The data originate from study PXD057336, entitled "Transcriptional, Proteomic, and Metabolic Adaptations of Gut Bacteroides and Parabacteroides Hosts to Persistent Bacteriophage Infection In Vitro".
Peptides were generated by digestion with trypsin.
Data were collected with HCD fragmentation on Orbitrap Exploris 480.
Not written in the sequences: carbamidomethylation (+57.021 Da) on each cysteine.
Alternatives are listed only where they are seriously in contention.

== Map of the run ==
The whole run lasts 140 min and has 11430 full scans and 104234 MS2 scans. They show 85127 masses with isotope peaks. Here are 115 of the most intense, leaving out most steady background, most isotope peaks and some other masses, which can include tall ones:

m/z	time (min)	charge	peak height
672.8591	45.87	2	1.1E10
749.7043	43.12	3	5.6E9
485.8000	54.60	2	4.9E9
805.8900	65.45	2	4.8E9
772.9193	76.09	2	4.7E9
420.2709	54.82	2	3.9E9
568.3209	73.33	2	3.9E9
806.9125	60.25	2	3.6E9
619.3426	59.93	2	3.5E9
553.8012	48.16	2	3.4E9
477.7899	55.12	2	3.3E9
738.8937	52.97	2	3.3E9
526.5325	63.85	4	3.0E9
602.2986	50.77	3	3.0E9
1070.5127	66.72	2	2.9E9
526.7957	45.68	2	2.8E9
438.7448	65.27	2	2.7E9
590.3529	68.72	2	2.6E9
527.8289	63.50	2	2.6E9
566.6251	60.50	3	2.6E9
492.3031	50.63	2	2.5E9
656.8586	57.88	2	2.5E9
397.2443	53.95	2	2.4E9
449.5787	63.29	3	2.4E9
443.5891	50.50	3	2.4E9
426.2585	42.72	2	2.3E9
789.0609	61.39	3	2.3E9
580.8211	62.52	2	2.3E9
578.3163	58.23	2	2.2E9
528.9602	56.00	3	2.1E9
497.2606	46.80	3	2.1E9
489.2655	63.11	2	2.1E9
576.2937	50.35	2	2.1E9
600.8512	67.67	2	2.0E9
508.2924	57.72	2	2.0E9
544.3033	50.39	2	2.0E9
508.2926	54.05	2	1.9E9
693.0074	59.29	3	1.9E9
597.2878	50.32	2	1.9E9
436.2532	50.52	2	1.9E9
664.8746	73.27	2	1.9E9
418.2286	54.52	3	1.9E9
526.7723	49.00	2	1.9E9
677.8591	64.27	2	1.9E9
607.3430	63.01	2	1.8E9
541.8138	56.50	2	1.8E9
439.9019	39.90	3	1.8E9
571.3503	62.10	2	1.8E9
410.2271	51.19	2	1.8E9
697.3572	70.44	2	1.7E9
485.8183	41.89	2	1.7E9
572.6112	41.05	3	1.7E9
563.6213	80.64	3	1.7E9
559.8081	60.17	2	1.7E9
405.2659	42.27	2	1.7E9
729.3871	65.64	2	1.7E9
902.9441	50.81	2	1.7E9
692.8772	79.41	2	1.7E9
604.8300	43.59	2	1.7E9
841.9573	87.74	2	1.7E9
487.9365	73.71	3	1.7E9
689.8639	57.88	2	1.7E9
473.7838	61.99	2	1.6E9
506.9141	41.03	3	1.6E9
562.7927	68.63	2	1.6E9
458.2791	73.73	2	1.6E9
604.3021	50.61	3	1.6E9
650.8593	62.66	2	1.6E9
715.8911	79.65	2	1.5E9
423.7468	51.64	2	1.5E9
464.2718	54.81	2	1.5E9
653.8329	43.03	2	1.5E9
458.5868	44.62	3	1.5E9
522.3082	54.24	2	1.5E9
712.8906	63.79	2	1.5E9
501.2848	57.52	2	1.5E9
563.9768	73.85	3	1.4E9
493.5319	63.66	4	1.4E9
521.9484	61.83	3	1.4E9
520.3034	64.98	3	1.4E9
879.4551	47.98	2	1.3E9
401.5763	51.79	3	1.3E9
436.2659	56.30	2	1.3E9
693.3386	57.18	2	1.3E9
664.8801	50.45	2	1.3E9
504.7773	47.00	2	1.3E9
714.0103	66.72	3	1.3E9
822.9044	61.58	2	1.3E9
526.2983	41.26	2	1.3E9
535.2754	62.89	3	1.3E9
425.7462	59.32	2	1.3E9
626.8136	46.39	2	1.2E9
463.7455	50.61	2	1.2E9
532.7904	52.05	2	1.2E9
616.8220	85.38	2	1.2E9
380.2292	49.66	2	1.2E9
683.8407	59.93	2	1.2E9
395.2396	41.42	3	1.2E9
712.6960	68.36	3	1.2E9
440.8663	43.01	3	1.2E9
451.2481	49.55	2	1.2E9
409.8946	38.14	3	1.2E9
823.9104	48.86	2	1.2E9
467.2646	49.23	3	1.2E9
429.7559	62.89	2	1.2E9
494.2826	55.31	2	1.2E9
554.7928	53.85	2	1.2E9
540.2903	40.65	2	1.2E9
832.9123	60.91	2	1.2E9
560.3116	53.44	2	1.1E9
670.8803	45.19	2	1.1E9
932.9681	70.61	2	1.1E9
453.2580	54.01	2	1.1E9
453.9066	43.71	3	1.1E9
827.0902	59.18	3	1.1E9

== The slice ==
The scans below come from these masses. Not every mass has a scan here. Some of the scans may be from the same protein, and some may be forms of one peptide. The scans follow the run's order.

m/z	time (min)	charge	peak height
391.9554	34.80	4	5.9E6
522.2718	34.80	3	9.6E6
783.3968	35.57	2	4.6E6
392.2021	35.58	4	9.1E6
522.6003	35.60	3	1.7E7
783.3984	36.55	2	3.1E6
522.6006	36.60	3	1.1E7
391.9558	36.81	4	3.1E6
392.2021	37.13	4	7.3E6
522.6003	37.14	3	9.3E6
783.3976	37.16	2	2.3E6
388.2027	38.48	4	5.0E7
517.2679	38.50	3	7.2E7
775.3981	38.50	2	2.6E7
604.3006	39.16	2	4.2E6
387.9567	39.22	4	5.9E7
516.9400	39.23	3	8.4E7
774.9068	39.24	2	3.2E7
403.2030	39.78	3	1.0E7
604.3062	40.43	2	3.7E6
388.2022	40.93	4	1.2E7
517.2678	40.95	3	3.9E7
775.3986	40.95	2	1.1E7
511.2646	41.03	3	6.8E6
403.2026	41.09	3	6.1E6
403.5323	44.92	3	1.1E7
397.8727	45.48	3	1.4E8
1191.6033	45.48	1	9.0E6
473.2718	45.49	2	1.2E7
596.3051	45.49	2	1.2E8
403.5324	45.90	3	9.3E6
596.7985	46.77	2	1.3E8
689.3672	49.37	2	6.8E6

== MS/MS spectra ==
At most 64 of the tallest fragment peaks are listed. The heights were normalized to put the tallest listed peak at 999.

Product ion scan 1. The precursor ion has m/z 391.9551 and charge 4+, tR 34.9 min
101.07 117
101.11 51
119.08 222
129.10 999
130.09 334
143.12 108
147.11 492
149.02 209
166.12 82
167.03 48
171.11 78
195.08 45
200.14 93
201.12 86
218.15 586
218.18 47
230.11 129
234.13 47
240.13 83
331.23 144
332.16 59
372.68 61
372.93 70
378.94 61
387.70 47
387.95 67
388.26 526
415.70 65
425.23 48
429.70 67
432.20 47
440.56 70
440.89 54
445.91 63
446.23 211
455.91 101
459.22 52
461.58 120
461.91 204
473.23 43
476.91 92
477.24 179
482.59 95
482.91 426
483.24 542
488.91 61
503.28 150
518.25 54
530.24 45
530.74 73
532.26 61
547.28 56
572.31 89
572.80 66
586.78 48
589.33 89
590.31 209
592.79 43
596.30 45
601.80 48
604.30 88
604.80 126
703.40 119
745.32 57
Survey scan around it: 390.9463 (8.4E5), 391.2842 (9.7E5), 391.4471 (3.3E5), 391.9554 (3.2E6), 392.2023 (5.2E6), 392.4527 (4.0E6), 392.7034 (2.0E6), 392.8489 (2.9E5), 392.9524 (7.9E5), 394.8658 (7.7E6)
Interpretation: TQKDM[Oxidation]DKLSNGLAK
Estimated probability: 0.99
Marked peaks:
147.11  y1
218.15  y2
331.23  y3
166.12  y3^2
388.26  y4
589.33  y6
604.30  y11^2
445.91  y12^3
230.11  b2
473.23  b4
432.20  b7^2
532.26  b9^2
129.10  y1-18
130.09  y1-17
200.14  y2-18
201.12  y2-17
387.70  precursor-17^4
101.07  imm Q
101.11  imm K
387.95  precursor-17^4 M+1
604.80  y11^2 M+1

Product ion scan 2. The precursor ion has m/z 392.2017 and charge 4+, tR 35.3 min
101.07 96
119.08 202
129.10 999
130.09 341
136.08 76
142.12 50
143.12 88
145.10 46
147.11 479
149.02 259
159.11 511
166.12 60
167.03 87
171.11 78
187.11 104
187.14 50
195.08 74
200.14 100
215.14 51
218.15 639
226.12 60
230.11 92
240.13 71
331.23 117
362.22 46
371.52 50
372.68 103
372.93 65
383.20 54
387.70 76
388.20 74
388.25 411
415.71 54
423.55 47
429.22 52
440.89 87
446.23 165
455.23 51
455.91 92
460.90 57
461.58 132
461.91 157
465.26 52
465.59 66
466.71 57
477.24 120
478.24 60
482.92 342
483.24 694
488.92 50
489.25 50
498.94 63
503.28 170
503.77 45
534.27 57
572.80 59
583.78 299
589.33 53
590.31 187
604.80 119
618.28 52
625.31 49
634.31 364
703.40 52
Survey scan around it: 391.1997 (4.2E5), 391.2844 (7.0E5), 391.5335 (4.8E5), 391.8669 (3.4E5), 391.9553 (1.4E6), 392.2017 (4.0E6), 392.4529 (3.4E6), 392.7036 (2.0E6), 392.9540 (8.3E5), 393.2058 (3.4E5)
Relative to scan 1, the neutral mass is about 0.99 Da heavier. Recurring here: scan 1's b2, y1, y2, y3, y3^2 and y4. Moved by the same mass, divided by the ion's charge: that scan's y6 to 590.31, y11^2 to 604.80, y12^3 to 446.23.
Interpretation: TQKDM[Oxidation]DKLSN[Deamidated]GLAK
Estimated probability: 0.99
Marked peaks:
147.11  y1
218.15  y2
331.23  y3
166.12  y3^2
388.25  y4
503.28  y5
590.31  y6
703.40  y7
604.80  y11^2
446.23  y12^3
488.92  y13^3
230.11  b2
618.28  b11^2
129.10  y1-18
130.09  y1-17
200.14  y2-18
465.26  y9-17^2
455.23  b4-18
387.70  precursor-18^4
101.07  imm Q

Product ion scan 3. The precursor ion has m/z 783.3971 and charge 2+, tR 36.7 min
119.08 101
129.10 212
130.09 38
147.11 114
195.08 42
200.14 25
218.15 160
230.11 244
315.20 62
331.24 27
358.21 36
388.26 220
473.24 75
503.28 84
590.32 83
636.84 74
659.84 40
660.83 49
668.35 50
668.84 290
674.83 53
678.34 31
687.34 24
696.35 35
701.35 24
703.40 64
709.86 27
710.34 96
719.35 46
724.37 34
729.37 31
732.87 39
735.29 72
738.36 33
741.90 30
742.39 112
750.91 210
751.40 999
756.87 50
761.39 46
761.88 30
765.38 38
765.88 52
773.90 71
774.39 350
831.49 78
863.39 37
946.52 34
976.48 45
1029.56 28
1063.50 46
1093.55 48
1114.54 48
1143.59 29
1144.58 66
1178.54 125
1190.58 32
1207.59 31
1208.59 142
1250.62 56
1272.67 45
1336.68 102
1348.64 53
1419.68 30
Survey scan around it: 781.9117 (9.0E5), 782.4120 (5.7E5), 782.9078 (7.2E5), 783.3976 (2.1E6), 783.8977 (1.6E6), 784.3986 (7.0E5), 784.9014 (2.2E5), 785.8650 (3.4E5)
The same neutral mass as scan 2, in a different charge state. The peaks in common include that scan's b2, y1, y2, y3, y4, y5, y6 and y7.
Interpretation: TQKDM[Oxidation]DKLSN[Deamidated]GLAK
Estimated probability: 0.99
Marked peaks:
147.11  y1
218.15  y2
331.24  y3
388.26  y4
503.28  y5
590.32  y6
703.40  y7
831.49  y8
946.52  y9
1093.55  y10
1208.59  y11
1336.68  y12
668.84  y12^2
732.87  y13^2
230.11  b2
358.21  b3
473.24  b4
735.29  b6
863.39  b7
976.48  b8
1063.50  b9
1178.54  b10
1348.64  b12
674.83  b12^2
1419.68  b13
710.34  b13^2
129.10  y1-18
130.09  y1-17
200.14  y2-18
1029.56  y10-64
1144.58  y11-64
1190.58  y11-18
1272.67  y12-64
636.84  y12-64^2
659.84  y12-18^2
724.37  y13-17^2
1114.54  b10-64
701.35  b13-18^2
751.40  precursor-64^2
774.39  precursor-18^2

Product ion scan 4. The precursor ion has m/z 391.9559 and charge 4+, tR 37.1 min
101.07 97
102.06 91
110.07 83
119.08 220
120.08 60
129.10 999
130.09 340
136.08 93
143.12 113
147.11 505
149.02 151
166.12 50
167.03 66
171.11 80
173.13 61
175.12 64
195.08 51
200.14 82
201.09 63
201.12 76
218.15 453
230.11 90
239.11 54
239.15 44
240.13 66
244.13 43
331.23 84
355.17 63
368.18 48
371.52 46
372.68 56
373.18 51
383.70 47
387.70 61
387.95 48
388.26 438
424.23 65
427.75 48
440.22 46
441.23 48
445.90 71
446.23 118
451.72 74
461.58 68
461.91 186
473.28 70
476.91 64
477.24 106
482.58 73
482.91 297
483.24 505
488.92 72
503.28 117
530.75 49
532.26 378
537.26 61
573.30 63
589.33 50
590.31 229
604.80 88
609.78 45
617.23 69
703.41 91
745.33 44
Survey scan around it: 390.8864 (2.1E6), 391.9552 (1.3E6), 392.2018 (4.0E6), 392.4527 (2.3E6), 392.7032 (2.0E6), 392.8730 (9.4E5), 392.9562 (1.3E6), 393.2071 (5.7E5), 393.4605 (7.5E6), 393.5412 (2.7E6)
The same precursor as scan 1, but 2 min later. Shared peaks include scan 1's b9^2, y1, y2, y3, y3^2, y4, y6 and y12^3.
Interpretation: TQKDM[Oxidation]DKLSNGLAK
Estimated probability: 0.99
Marked peaks:
147.11  y1
218.15  y2
331.23  y3
166.12  y3^2
388.26  y4
589.33  y6
473.28  y9^2
445.90  y12^3
230.11  b2
532.26  b9^2
129.10  y1-18
130.09  y1-17
200.14  y2-18
201.12  y2-17
387.70  precursor-17^4
101.07  imm Q
387.95  precursor-17^4 M+1

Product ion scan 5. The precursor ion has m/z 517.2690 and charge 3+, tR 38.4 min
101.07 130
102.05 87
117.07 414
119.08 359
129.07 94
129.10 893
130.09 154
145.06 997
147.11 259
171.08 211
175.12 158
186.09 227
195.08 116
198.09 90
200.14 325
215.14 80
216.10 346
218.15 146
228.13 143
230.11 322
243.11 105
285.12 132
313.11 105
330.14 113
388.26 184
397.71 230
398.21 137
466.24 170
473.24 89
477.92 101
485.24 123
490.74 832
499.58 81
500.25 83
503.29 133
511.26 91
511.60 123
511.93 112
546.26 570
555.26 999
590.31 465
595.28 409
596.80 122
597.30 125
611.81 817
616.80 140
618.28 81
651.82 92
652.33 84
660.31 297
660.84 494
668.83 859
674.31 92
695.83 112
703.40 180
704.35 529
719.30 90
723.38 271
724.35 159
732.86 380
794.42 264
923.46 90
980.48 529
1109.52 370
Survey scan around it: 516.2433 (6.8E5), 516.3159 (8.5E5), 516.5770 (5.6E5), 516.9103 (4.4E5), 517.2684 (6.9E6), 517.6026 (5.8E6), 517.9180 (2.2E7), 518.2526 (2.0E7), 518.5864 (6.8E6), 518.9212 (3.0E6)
Against scan 2, the neutral mass is about 15.99 Da lighter. Shared peaks include that scan's b2, y1, y2, y4, y5, y6 and y7. Shifted by that mass, divided by the ion's charge: scan 2's y11^2 to 596.80.
Interpretation: TQKDMDKLSN[Deamidated]GLAK
Estimated probability: 0.99
Marked peaks:
147.11  y1
218.15  y2
388.26  y4
503.29  y5
590.31  y6
703.40  y7
596.80  y11^2
660.84  y12^2
230.11  b2
473.24  b4
719.30  b6
129.10  y1-18
130.09  y1-17
200.14  y2-18
652.33  y12-17^2
511.26  precursor-18^3
511.60  precursor-17^3
101.07  imm Q
597.30  y11^2 M+1

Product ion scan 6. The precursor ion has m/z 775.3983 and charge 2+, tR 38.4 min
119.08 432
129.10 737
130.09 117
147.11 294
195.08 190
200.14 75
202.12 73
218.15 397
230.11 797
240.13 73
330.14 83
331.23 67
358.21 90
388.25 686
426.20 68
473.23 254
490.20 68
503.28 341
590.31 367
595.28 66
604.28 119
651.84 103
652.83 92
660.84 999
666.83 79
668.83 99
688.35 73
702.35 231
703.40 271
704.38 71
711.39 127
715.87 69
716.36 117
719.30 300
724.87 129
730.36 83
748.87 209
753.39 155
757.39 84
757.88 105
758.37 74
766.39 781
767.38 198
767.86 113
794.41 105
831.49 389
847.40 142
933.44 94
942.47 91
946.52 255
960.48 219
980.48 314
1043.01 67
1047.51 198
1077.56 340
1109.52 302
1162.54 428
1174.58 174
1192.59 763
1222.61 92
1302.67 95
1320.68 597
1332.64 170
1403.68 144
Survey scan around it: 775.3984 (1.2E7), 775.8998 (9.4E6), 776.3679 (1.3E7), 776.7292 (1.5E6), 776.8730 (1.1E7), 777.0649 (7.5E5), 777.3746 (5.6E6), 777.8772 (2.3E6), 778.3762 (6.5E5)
Same neutral mass as scan 5, at another charge and at about the same time. Shared peaks include that scan's b6, y1, y2, y4, y5, y6, y7 and y12^2.
Interpretation: TQKDMDKLSN[Deamidated]GLAK
Estimated probability: 0.99
Marked peaks:
147.11  y1
218.15  y2
331.23  y3
388.25  y4
503.28  y5
590.31  y6
703.40  y7
831.49  y8
946.52  y9
1077.56  y10
1192.59  y11
1320.68  y12
660.84  y12^2
724.87  y13^2
230.11  b2
358.21  b3
473.23  b4
604.28  b5
719.30  b6
847.40  b7
960.48  b8
1047.51  b9
1162.54  b10
1332.64  b12
666.83  b12^2
1403.68  b13
702.35  b13^2
129.10  y1-18
130.09  y1-17
200.14  y2-18
1174.58  y11-18
1302.67  y12-18
651.84  y12-18^2
715.87  y13-18^2
716.36  y13-17^2
942.47  b8-18
202.12  a2
766.39  precursor-18^2
490.20  KDMD internal

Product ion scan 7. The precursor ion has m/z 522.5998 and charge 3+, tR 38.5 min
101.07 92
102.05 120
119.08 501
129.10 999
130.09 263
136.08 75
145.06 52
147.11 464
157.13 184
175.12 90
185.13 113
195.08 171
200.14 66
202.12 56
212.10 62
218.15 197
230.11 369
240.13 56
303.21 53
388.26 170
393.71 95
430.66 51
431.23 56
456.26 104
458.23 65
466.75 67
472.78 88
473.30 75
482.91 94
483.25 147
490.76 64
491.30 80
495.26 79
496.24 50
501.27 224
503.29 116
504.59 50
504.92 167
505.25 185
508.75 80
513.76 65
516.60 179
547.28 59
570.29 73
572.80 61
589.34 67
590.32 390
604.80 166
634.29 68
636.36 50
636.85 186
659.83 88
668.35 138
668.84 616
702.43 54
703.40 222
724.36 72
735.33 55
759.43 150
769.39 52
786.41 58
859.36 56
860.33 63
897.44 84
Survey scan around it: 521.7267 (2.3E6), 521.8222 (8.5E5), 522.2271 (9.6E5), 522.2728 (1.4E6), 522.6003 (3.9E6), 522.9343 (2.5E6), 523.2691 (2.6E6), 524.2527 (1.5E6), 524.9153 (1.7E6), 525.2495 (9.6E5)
Same neutral mass as scan 2, in a different charge state, but 3 min later. The peaks in common include that scan's b2, y1, y2, y4, y5, y6, y7 and y11^2.
Interpretation: TQKDM[Oxidation]DKLSN[Deamidated]GLAK
Estimated probability: 0.99
Marked peaks:
147.11  y1
218.15  y2
388.26  y4
503.29  y5
590.32  y6
703.40  y7
547.28  y10^2
604.80  y11^2
668.84  y12^2
230.11  b2
129.10  y1-18
130.09  y1-17
200.14  y2-18
572.80  y11-64^2
636.85  y12-64^2
659.83  y12-18^2
724.36  y13-17^2
212.10  b2-18
202.12  a2
501.27  precursor-64^3
516.60  precursor-18^3
101.07  imm Q

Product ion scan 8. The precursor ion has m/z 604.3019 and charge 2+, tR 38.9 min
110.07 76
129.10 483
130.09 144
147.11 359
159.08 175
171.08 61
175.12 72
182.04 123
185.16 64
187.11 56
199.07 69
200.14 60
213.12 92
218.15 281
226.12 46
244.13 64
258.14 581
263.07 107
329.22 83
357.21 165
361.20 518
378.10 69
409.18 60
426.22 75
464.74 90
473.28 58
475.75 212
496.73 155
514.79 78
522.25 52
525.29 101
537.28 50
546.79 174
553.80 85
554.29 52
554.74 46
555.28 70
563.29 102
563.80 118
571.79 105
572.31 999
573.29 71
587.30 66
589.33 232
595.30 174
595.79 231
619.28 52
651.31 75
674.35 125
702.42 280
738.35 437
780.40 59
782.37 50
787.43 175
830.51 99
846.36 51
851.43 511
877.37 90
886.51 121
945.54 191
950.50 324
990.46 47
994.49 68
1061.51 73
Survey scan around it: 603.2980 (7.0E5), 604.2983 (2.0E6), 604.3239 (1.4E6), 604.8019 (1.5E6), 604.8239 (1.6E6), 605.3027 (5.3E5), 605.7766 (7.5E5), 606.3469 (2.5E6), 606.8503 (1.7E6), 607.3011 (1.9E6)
Against scan 1, this peptide measures about 357.20 Da lighter. The peaks in common include that scan's y1, y2 and y6.
Interpretation: DM[Oxidation]DKLSNGLAK
Estimated probability: 0.99
Marked peaks:
147.11  y1
218.15  y2
589.33  y6
702.42  y7
830.51  y8
945.54  y9
546.79  y10^2
263.07  b2
378.10  b3
619.28  b5
877.37  b8
990.46  b9
129.10  y1-18
130.09  y1-17
200.14  y2-18
572.31  y6-17
514.79  y10-64^2
199.07  b2-64
555.28  b5-64
522.25  b10-18^2
595.30  precursor-18^2
595.79  precursor-17^2
329.22  KLS internal
Probably co-isolated: TGVVLSNKM[Oxidation]DK, 2+, precursor 604.32. Ions: b2 159.08, b3 258.14, b4 357.21, y3 409.18, y5 651.31, y6 738.35, y7 851.43, y8 950.50

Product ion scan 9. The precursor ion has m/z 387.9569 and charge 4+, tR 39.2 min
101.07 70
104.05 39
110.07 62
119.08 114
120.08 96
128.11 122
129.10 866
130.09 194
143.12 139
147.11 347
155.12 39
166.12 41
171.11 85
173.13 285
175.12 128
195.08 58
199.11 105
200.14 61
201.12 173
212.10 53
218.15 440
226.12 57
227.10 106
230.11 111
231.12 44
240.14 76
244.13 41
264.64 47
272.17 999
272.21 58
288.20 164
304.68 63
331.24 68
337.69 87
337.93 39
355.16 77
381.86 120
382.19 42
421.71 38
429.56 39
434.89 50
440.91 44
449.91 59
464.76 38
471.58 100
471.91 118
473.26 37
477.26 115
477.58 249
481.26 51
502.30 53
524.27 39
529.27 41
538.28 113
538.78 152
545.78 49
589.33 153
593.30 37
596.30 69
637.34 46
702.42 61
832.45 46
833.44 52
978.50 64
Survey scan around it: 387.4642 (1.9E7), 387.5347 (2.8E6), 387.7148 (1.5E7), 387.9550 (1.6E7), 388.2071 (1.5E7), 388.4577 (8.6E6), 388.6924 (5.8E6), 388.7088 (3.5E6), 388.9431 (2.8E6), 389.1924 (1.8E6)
Relative to scan 6, this peptide measures about 0.98 Da lighter. Recurring here: scan 6's b2, y1, y2 and y3. Moved by the same mass: scan 6's y5 to 502.30, y6 to 589.33, y7 to 702.42.
Interpretation: TQKDMDKLSNGLAK
Estimated probability: 0.99
Marked peaks:
147.11  y1
218.15  y2
331.24  y3
166.12  y3^2
502.30  y5
589.33  y6
702.42  y7
538.78  y10^2
596.30  y11^2
230.11  b2
129.10  y1-18
130.09  y1-17
200.14  y2-18
201.12  y2-17
464.76  y9-17^2
212.10  b2-18
101.07  imm Q
104.05  imm M

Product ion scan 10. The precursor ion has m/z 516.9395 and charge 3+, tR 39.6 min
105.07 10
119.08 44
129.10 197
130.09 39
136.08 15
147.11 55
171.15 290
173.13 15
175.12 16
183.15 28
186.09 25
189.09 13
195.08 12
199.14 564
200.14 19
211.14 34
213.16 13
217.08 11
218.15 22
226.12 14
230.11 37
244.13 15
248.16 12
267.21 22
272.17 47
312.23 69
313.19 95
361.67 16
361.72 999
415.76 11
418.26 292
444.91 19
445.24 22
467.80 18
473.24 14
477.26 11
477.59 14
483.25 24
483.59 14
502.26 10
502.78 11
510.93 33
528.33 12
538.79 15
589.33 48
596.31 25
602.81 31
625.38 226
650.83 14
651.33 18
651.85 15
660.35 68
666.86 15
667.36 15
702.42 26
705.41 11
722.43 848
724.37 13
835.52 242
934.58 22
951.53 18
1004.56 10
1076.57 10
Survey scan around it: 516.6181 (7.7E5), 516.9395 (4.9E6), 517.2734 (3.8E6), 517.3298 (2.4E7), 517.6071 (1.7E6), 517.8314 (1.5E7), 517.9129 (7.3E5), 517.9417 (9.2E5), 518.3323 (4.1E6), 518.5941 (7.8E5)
Same neutral mass as scan 9, in a different charge state and at about the same time. The peaks in common include that scan's b2, y1, y2, y6, y7, y10^2 and y11^2.
Interpretation: TQKDMDKLSNGLAK
Estimated probability: 0.90
Marked peaks:
147.11  y1
218.15  y2
589.33  y6
702.42  y7
415.76  y8^2
1076.57  y10
538.79  y10^2
596.31  y11^2
660.35  y12^2
724.37  y13^2
230.11  b2
473.24  b4
129.10  y1-18
130.09  y1-17
651.85  y12-17^2
510.93  precursor-18^3
Probably co-isolated: VVLPPQKPR, 2+, precursor 517.33. Ions: y1 175.12, b2 199.14, y2 272.17, b3 312.23, y4 528.33, y5 625.38, y6 722.43, y7 835.52

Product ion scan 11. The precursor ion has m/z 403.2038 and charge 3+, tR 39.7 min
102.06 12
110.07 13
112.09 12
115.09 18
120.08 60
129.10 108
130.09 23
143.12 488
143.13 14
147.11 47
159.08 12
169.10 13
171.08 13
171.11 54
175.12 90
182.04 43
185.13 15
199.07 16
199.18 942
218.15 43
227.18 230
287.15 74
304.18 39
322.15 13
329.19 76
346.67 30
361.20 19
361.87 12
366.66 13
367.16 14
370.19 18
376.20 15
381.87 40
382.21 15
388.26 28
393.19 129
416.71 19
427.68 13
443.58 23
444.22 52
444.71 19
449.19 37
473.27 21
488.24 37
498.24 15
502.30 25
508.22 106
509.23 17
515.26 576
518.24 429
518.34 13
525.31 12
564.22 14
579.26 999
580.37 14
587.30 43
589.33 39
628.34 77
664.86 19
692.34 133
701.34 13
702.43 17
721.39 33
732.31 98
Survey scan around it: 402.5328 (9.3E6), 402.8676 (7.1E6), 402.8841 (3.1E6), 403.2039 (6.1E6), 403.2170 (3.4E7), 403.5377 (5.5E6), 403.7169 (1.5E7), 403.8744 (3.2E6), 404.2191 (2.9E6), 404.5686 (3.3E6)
The same neutral mass as scan 8, at another charge. Shared peaks include that scan's y1, y2, y6 and y7.
Interpretation: DM[Oxidation]DKLSNGLAK
Estimated probability: 0.90
Marked peaks:
147.11  y1
218.15  y2
388.26  y4
502.30  y5
589.33  y6
702.43  y7
473.27  y9^2
129.10  y1-18
130.09  y1-17
199.07  b2-64
381.87  precursor-64^3
Probably co-isolated: LIADAM[Oxidation]R, 2+, precursor 403.22. Ions: y1 175.12, b2 227.18, y2 322.15, y3 393.19, y4 508.22, y5 579.26, y6 692.34

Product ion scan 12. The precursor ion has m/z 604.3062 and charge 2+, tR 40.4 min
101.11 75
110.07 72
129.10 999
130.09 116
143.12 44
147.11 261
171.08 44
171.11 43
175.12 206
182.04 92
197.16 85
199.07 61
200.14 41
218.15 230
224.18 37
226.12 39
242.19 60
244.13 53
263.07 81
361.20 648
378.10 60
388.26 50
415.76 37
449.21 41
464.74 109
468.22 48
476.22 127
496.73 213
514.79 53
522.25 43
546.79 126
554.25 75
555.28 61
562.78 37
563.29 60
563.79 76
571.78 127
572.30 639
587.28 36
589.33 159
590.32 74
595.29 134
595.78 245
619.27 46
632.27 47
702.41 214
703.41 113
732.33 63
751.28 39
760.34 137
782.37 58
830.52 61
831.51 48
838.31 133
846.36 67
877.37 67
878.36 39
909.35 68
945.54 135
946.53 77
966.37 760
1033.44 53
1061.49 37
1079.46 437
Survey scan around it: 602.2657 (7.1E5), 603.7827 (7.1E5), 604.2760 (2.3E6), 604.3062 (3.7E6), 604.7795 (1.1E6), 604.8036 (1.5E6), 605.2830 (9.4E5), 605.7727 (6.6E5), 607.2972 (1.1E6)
Same neutral mass as scan 11, at another charge. Recurring here: scan 11's y1, y2, y4, y6 and y7.
Interpretation: DM[Oxidation]DKLSNGLAK
Estimated probability: 0.90
Marked peaks:
147.11  y1
218.15  y2
388.26  y4
589.33  y6
702.41  y7
830.52  y8
415.76  y8^2
945.54  y9
546.79  y10^2
263.07  b2
378.10  b3
619.27  b5
877.37  b8
1061.49  b10
129.10  y1-18
130.09  y1-17
200.14  y2-18
572.30  y6-17
514.79  y10-64^2
199.07  b2-64
555.28  b5-64
522.25  b10-18^2
101.11  imm K
Probably co-isolated: KLGASCDWDR, 2+, precursor 604.28. Ions: y1 175.12, b2 242.19, y3 476.22, b7 732.33, y5 751.28, y6 838.31, y7 909.35, y8 966.37, b9 1033.44, y9 1079.46

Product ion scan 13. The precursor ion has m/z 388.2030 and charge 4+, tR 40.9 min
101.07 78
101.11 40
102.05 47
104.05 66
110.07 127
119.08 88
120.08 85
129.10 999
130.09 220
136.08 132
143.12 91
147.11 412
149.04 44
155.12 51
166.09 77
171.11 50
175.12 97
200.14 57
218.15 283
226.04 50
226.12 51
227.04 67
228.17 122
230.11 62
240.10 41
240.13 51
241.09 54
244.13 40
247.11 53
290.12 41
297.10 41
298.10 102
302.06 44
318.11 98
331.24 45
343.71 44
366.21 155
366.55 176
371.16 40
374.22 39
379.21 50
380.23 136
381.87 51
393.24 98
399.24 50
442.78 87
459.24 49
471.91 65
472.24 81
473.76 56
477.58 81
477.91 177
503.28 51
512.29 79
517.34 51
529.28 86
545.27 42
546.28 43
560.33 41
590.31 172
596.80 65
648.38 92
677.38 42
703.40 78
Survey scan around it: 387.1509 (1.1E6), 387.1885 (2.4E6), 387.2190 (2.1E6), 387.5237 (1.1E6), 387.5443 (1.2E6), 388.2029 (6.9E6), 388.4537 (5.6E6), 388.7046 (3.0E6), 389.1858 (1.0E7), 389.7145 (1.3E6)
Same neutral mass as scan 6, at another charge, but 2 min later. Recurring here: scan 6's b2, y1, y2, y3, y5, y6 and y7.
Interpretation: TQKDMDKLSN[Deamidated]GLAK
Estimated probability: 0.95
Marked peaks:
147.11  y1
218.15  y2
331.24  y3
503.28  y5
590.31  y6
703.40  y7
473.76  y9^2
596.80  y11^2
230.11  b2
129.10  y1-18
130.09  y1-17
200.14  y2-18
101.07  imm Q
101.11  imm K
104.05  imm M

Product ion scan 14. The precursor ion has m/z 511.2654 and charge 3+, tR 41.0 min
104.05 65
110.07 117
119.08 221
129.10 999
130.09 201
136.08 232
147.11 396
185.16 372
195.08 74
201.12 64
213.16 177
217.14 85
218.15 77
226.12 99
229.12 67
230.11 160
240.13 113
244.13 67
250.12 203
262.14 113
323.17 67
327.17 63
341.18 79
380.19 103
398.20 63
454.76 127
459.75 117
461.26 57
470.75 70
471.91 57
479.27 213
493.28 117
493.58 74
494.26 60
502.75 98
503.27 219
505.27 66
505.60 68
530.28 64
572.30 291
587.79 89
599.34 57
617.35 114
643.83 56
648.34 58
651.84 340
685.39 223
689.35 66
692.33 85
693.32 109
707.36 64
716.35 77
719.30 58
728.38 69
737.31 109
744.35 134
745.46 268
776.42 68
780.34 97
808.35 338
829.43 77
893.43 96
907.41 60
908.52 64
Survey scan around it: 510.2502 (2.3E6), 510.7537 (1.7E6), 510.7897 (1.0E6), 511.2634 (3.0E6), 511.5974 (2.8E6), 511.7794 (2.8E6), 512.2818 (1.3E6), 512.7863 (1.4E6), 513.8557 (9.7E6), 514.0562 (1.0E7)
Against scan 10, the neutral mass is about 17.02 Da lighter. The peaks in common include that scan's b2, y1 and y2. Moved by the same mass, divided by the ion's charge: scan 10's y6 to 572.30, y7 to 685.39, y10^2 to 530.28, y11^2 to 587.79, y12^2 to 651.84.
Interpretation: TQKDMDKLSN[Ammonia-loss]GLAK
Estimated probability: 0.70
Marked peaks:
147.11  y1
218.15  y2
572.30  y6
685.39  y7
530.28  y10^2
587.79  y11^2
651.84  y12^2
230.11  b2
719.30  b6
129.10  y1-18
130.09  y1-17
201.12  y2-17
707.36  y13-17^2
341.18  b3-17
505.27  precursor-18^3
104.05  imm M
505.60  precursor-18^3 M+1

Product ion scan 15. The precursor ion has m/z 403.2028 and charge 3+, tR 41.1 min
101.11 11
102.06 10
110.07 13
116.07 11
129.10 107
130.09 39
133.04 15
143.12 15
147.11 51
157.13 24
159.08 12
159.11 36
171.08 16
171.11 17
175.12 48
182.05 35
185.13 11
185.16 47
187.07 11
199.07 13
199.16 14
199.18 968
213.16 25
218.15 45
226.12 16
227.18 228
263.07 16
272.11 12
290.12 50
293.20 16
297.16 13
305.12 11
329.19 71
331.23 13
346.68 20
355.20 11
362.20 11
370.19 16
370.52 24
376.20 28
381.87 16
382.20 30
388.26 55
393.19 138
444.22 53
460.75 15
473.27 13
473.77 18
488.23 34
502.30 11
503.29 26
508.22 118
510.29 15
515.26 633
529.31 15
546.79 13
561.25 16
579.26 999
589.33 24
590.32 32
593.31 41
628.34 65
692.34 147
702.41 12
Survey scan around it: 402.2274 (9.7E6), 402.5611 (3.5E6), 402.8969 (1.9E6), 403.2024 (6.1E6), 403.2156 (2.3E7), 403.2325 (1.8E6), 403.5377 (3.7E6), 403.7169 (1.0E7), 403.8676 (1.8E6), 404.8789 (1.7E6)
Same neutral mass as scan 8, in a different charge state, but 2 min later. Recurring here: scan 8's b2, y1, y2, y6, y7 and y10^2.
Interpretation: DM[Oxidation]DKLSNGLAK
Estimated probability: 0.90
Marked peaks:
147.11  y1
218.15  y2
331.23  y3
388.26  y4
502.30  y5
589.33  y6
702.41  y7
473.27  y9^2
546.79  y10^2
263.07  b2
129.10  y1-18
130.09  y1-17
199.07  b2-64
381.87  precursor-64^3
101.11  imm K
Probably co-isolated: LIADAM[Oxidation]R, 2+, precursor 403.22. Ions: y1 175.12, b2 227.18, y3 393.19, y4 508.22, y5 579.26, y6 692.34

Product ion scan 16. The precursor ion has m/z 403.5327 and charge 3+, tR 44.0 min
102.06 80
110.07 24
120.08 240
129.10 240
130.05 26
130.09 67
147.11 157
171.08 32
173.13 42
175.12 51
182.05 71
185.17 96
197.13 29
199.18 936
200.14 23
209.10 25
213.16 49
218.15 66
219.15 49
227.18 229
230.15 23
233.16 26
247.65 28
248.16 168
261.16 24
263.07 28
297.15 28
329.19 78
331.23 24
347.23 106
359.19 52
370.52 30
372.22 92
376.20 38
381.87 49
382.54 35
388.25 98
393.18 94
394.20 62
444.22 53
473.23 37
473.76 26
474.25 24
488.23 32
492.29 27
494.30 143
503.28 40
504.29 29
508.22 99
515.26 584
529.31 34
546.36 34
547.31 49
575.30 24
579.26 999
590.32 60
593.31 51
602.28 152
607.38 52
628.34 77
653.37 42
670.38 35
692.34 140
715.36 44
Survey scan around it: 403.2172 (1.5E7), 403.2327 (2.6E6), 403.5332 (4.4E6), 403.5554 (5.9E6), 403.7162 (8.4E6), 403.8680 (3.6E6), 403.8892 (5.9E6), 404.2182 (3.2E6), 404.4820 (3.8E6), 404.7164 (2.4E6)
Against scan 12, the neutral mass is about 0.98 Da heavier. Recurring here: that scan's b2, y1, y2 and y4. Moved by the same mass: that scan's y6 to 590.32.
Interpretation: DM[Oxidation]DKLSN[Deamidated]GLAK
Estimated probability: 0.90
Marked peaks:
147.11  y1
218.15  y2
331.23  y3
388.25  y4
503.28  y5
590.32  y6
473.76  y9^2
263.07  b2
129.10  y1-18
130.09  y1-17
200.14  y2-18

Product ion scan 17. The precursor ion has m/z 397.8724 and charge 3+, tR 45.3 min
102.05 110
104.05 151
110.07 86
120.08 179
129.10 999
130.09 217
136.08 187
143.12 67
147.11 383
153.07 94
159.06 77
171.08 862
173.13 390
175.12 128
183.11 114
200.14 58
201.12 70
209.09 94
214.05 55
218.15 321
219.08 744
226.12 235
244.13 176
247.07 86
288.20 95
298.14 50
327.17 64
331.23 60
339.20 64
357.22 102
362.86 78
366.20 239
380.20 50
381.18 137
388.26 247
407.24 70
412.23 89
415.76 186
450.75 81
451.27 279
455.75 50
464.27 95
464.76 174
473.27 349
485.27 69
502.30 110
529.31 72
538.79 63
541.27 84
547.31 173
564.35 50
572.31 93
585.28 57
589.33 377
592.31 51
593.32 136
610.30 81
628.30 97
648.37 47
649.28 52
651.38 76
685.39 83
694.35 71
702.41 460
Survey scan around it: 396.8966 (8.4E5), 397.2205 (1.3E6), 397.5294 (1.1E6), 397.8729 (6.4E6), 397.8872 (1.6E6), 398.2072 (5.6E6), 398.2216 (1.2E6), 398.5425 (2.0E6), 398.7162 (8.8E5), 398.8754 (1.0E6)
Against scan 15, the neutral mass is about 15.99 Da lighter. Recurring here: that scan's y1, y2, y3, y4, y5, y6, y7 and y9^2. Moved by the same mass, divided by the ion's charge: scan 15's b2 to 247.07, y10^2 to 538.79.
Interpretation: DMDKLSNGLAK
Estimated probability: 0.99
Marked peaks:
147.11  y1
218.15  y2
331.23  y3
388.26  y4
502.30  y5
589.33  y6
702.41  y7
415.76  y8^2
473.27  y9^2
538.79  y10^2
247.07  b2
129.10  y1-18
130.09  y1-17
200.14  y2-18
201.12  y2-17
485.27  y5-17
572.31  y6-17
685.39  y7-17
407.24  y8-17^2
464.27  y9-18^2
464.76  y9-17^2
585.28  b5-18
219.08  a2
244.13  DK internal
357.22  DKL internal
104.05  imm M

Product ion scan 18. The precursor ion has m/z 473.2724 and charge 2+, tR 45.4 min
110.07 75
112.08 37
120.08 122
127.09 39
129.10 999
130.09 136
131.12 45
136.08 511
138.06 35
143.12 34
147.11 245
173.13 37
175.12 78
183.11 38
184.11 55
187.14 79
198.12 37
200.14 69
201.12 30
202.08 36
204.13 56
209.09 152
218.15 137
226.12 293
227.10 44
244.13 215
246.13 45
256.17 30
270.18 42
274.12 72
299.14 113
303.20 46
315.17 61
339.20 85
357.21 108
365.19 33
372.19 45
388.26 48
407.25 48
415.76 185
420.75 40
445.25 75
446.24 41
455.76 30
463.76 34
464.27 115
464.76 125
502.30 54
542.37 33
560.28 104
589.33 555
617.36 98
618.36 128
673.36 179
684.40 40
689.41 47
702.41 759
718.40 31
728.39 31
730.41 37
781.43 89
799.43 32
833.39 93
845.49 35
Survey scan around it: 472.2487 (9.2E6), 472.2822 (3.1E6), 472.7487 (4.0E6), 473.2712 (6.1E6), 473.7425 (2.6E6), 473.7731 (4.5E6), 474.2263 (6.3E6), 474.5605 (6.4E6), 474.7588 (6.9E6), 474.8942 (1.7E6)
Against scan 17, this peptide measures about 246.07 Da lighter. The two peak together, so the shorter may have broken off the longer in the ion source. Recurring here: that scan's y1, y2, y4, y5, y6, y7 and y8^2.
Interpretation: DKLSNGLAK
Estimated probability: 0.99
Marked peaks:
147.11  y1
218.15  y2
388.26  y4
502.30  y5
589.33  y6
702.41  y7
415.76  y8^2
244.13  b2
357.21  b3
728.39  b7
799.43  b8
129.10  y1-18
130.09  y1-17
200.14  y2-18
201.12  y2-17
684.40  y7-18
407.25  y8-17^2
226.12  b2-18
339.20  b3-18
781.43  b8-18
464.27  precursor-18^2
464.76  precursor-17^2
202.08  SN internal
315.17  LSN internal
372.19  LSNG internal

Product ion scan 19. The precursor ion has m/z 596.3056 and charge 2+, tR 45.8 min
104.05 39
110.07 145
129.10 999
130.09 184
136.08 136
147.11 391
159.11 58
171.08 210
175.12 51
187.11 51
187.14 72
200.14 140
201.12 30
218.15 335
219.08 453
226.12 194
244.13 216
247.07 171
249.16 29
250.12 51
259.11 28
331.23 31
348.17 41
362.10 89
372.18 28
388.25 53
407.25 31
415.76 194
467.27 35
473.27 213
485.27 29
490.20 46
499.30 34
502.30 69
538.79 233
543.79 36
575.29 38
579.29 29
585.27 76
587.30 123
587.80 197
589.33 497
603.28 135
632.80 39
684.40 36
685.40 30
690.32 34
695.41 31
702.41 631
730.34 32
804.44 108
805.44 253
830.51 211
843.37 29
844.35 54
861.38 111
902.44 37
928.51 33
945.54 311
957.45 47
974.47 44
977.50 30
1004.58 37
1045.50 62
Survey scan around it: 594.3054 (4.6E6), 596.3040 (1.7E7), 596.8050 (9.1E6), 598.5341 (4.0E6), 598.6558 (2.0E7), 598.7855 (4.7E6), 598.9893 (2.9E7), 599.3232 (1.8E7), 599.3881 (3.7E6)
Same neutral mass as scan 17, in a different charge state and at about the same time. Recurring here: that scan's y3, y4, y5, y6, y7, y8^2, y9^2 and y10^2.
Interpretation: DMDKLSNGLAK
Estimated probability: 0.99
Marked peaks:
147.11  y1
218.15  y2
331.23  y3
388.25  y4
502.30  y5
589.33  y6
702.41  y7
830.51  y8
415.76  y8^2
945.54  y9
473.27  y9^2
538.79  y10^2
247.07  b2
362.10  b3
490.20  b4
603.28  b5
690.32  b6
861.38  b8
1045.50  b10
129.10  y1-18
130.09  y1-17
200.14  y2-18
201.12  y2-17
485.27  y5-17
684.40  y7-18
407.25  y8-17^2
928.51  y9-17
585.27  b5-18
843.37  b8-18
844.35  b8-17
219.08  a2
575.29  a5
587.30  precursor-18^2
587.80  precursor-17^2
244.13  DK internal
259.11  SNG internal
104.05  imm M

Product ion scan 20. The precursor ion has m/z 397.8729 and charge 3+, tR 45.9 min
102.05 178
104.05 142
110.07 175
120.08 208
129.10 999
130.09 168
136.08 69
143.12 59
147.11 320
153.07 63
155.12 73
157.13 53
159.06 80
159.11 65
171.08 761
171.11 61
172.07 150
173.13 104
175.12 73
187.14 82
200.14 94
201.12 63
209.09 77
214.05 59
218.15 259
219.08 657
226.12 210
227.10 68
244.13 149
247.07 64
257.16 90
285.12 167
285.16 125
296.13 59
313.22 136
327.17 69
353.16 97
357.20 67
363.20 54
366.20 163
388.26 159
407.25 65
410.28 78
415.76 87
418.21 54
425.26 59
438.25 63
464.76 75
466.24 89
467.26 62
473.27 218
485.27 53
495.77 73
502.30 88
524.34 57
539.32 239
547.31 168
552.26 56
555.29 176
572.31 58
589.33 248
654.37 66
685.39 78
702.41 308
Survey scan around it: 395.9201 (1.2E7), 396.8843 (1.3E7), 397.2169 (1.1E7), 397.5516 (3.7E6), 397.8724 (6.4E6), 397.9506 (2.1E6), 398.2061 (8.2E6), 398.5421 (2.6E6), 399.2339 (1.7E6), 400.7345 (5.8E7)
The same neutral mass as scan 19, at another charge and at about the same time. The peaks in common include scan 19's y1, y2, y4, y5, y6, y7, y8^2 and y9^2.
Interpretation: DMDKLSNGLAK
Estimated probability: 0.99
Marked peaks:
147.11  y1
218.15  y2
388.26  y4
502.30  y5
589.33  y6
702.41  y7
415.76  y8^2
473.27  y9^2
247.07  b2
129.10  y1-18
130.09  y1-17
200.14  y2-18
201.12  y2-17
485.27  y5-17
572.31  y6-17
685.39  y7-17
407.25  y8-17^2
464.76  y9-17^2
219.08  a2
285.16  NGL internal
104.05  imm M
Probably co-isolated: KIAPEVSAHGIA, 3+, precursor 398.23. Ions: b3 313.22, b4 410.28, b5 539.32, y6 555.29

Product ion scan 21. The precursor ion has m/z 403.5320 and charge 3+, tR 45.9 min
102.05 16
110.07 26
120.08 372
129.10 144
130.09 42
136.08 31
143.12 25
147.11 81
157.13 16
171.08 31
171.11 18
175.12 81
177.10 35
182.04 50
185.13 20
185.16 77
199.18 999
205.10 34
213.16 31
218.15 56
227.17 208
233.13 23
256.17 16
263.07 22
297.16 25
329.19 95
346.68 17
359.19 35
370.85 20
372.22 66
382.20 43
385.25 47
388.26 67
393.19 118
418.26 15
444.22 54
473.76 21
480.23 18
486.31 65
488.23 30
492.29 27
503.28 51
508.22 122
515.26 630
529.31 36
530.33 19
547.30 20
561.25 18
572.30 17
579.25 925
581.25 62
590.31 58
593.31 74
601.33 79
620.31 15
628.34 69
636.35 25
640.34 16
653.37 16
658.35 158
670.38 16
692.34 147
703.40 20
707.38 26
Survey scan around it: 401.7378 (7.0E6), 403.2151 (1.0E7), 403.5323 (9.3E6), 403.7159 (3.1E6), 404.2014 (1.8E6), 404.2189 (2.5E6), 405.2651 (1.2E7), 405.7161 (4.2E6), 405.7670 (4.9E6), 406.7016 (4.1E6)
The same precursor as scan 16, but 2 min later. The peaks in common include that scan's b2, y1, y2, y4, y5, y6 and y9^2.
Interpretation: DM[Oxidation]DKLSN[Deamidated]GLAK
Estimated probability: 0.90
Marked peaks:
147.11  y1
218.15  y2
388.26  y4
503.28  y5
590.31  y6
703.40  y7
473.76  y9^2
263.07  b2
129.10  y1-18
130.09  y1-17
572.30  y6-18
382.20  precursor-64^3

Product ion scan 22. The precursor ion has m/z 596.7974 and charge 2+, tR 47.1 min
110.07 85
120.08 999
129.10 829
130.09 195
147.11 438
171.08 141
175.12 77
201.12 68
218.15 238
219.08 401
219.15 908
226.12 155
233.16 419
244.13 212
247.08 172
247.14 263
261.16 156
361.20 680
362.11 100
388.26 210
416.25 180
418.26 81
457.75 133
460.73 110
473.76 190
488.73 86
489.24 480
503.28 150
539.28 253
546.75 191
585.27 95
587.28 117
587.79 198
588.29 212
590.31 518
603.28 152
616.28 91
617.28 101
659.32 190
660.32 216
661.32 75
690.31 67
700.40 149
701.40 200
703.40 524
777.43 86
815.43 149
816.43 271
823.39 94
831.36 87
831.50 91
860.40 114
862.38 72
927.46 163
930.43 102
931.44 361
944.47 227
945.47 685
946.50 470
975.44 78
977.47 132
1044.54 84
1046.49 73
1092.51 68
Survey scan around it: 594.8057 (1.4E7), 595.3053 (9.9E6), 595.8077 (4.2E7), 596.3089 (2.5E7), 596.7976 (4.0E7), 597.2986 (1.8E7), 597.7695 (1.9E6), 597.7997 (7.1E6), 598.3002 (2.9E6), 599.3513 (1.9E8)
Compared with scan 20, this peptide measures about 0.98 Da heavier. The peaks in common include that scan's b2, y1, y2 and y4. Moved by the same mass, divided by the ion's charge: that scan's y5 to 503.28, y6 to 590.31, y7 to 703.40, y8^2 to 416.25, y9^2 to 473.76.
Interpretation: DMDKLSN[Deamidated]GLAK
Estimated probability: 0.99
Marked peaks:
147.11  y1
218.15  y2
388.26  y4
503.28  y5
590.31  y6
703.40  y7
416.25  y8^2
473.76  y9^2
539.28  y10^2
247.08  b2
362.11  b3
603.28  b5
690.31  b6
975.44  b9
1046.49  b10
129.10  y1-18
130.09  y1-17
201.12  y2-17
585.27  b5-18
219.08  a2
587.79  precursor-18^2
588.29  precursor-17^2

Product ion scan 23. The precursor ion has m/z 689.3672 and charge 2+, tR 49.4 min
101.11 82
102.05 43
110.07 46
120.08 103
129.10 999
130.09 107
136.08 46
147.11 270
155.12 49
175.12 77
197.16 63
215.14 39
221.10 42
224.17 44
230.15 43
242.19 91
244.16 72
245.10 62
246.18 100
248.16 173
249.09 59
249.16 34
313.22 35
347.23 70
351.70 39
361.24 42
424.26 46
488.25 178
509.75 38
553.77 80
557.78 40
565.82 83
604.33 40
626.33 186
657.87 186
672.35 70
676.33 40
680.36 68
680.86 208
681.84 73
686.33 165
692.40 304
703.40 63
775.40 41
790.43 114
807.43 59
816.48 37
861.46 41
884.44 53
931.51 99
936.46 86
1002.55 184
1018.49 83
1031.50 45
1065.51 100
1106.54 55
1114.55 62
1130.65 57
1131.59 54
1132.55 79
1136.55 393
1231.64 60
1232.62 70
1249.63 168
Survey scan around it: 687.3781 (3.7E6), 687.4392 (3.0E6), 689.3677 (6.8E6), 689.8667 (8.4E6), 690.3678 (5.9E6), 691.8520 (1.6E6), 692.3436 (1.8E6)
Interpretation: KLAEEDPTFTVK
Estimated probability: 0.99
Marked peaks:
147.11  y1
246.18  y2
347.23  y3
692.40  y6
807.43  y7
936.46  y8
1065.51  y9
1136.55  y10
1249.63  y11
242.19  b2
313.22  b3
686.33  b6
884.44  b8
1031.50  b9
1132.55  b10
129.10  y1-18
130.09  y1-17
224.17  b2-18
424.26  b4-18
1114.55  b10-18
557.78  b10-18^2
101.11  a1
680.36  precursor-18^2
680.86  precursor-17^2
102.05  imm E
120.08  imm F

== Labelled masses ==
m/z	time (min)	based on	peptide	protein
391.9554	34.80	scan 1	TQKDM[Oxidation]DKLSNGLAK	fusA
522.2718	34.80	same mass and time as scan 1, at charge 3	TQKDM[Oxidation]DKLSNGLAK	fusA
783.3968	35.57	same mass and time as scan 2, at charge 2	TQKDM[Oxidation]DKLSN[Deamidated]GLAK	fusA
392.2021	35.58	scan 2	TQKDM[Oxidation]DKLSN[Deamidated]GLAK	fusA
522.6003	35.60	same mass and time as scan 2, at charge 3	TQKDM[Oxidation]DKLSN[Deamidated]GLAK	fusA
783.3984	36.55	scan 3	TQKDM[Oxidation]DKLSN[Deamidated]GLAK	fusA
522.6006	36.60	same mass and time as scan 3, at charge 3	TQKDM[Oxidation]DKLSN[Deamidated]GLAK	fusA
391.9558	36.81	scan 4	TQKDM[Oxidation]DKLSNGLAK	fusA
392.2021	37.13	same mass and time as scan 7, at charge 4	TQKDM[Oxidation]DKLSN[Deamidated]GLAK	fusA
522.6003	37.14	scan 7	TQKDM[Oxidation]DKLSN[Deamidated]GLAK	fusA
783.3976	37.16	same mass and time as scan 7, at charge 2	TQKDM[Oxidation]DKLSN[Deamidated]GLAK	fusA
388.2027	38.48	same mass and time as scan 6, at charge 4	TQKDMDKLSN[Deamidated]GLAK	fusA
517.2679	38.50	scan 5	TQKDMDKLSN[Deamidated]GLAK	fusA
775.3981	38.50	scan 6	TQKDMDKLSN[Deamidated]GLAK	fusA
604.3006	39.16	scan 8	DM[Oxidation]DKLSNGLAK	fusA
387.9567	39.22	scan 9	TQKDMDKLSNGLAK	fusA
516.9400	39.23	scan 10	TQKDMDKLSNGLAK	fusA
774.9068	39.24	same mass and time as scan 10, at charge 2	TQKDMDKLSNGLAK	fusA
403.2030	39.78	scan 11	DM[Oxidation]DKLSNGLAK	fusA
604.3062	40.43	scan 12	DM[Oxidation]DKLSNGLAK	fusA
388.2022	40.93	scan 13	TQKDMDKLSN[Deamidated]GLAK	fusA
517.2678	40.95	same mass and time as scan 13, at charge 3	TQKDMDKLSN[Deamidated]GLAK	fusA
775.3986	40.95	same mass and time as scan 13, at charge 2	TQKDMDKLSN[Deamidated]GLAK	fusA
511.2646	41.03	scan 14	TQKDMDKLSN[Ammonia-loss]GLAK (uncertain)	fusA, if the peptide is right
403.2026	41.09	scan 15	DM[Oxidation]DKLSNGLAK	fusA
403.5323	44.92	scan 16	DM[Oxidation]DKLSN[Deamidated]GLAK	fusA
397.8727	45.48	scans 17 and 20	DMDKLSNGLAK	fusA
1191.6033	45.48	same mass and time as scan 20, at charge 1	DMDKLSNGLAK	fusA
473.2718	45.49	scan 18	DKLSNGLAK	fusA
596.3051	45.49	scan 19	DMDKLSNGLAK	fusA
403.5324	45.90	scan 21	DM[Oxidation]DKLSN[Deamidated]GLAK	fusA
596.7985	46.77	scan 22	DMDKLSN[Deamidated]GLAK	fusA
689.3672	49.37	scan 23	KLAEEDPTFTVK	fusA

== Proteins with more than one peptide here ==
- Scans 1, 2, 3, 4, 5, 6, 7, 8, 9, 10, 11, 12, 13, 15, 16, 17, 18, 19, 20, 21, 22 and 23: 4 peptides of Elongation factor G (fusA, Q8A474, Bacteroides thetaiotaomicron). These scans cover residues 420-444 of its 705 residues. Scan 14 may belong here too.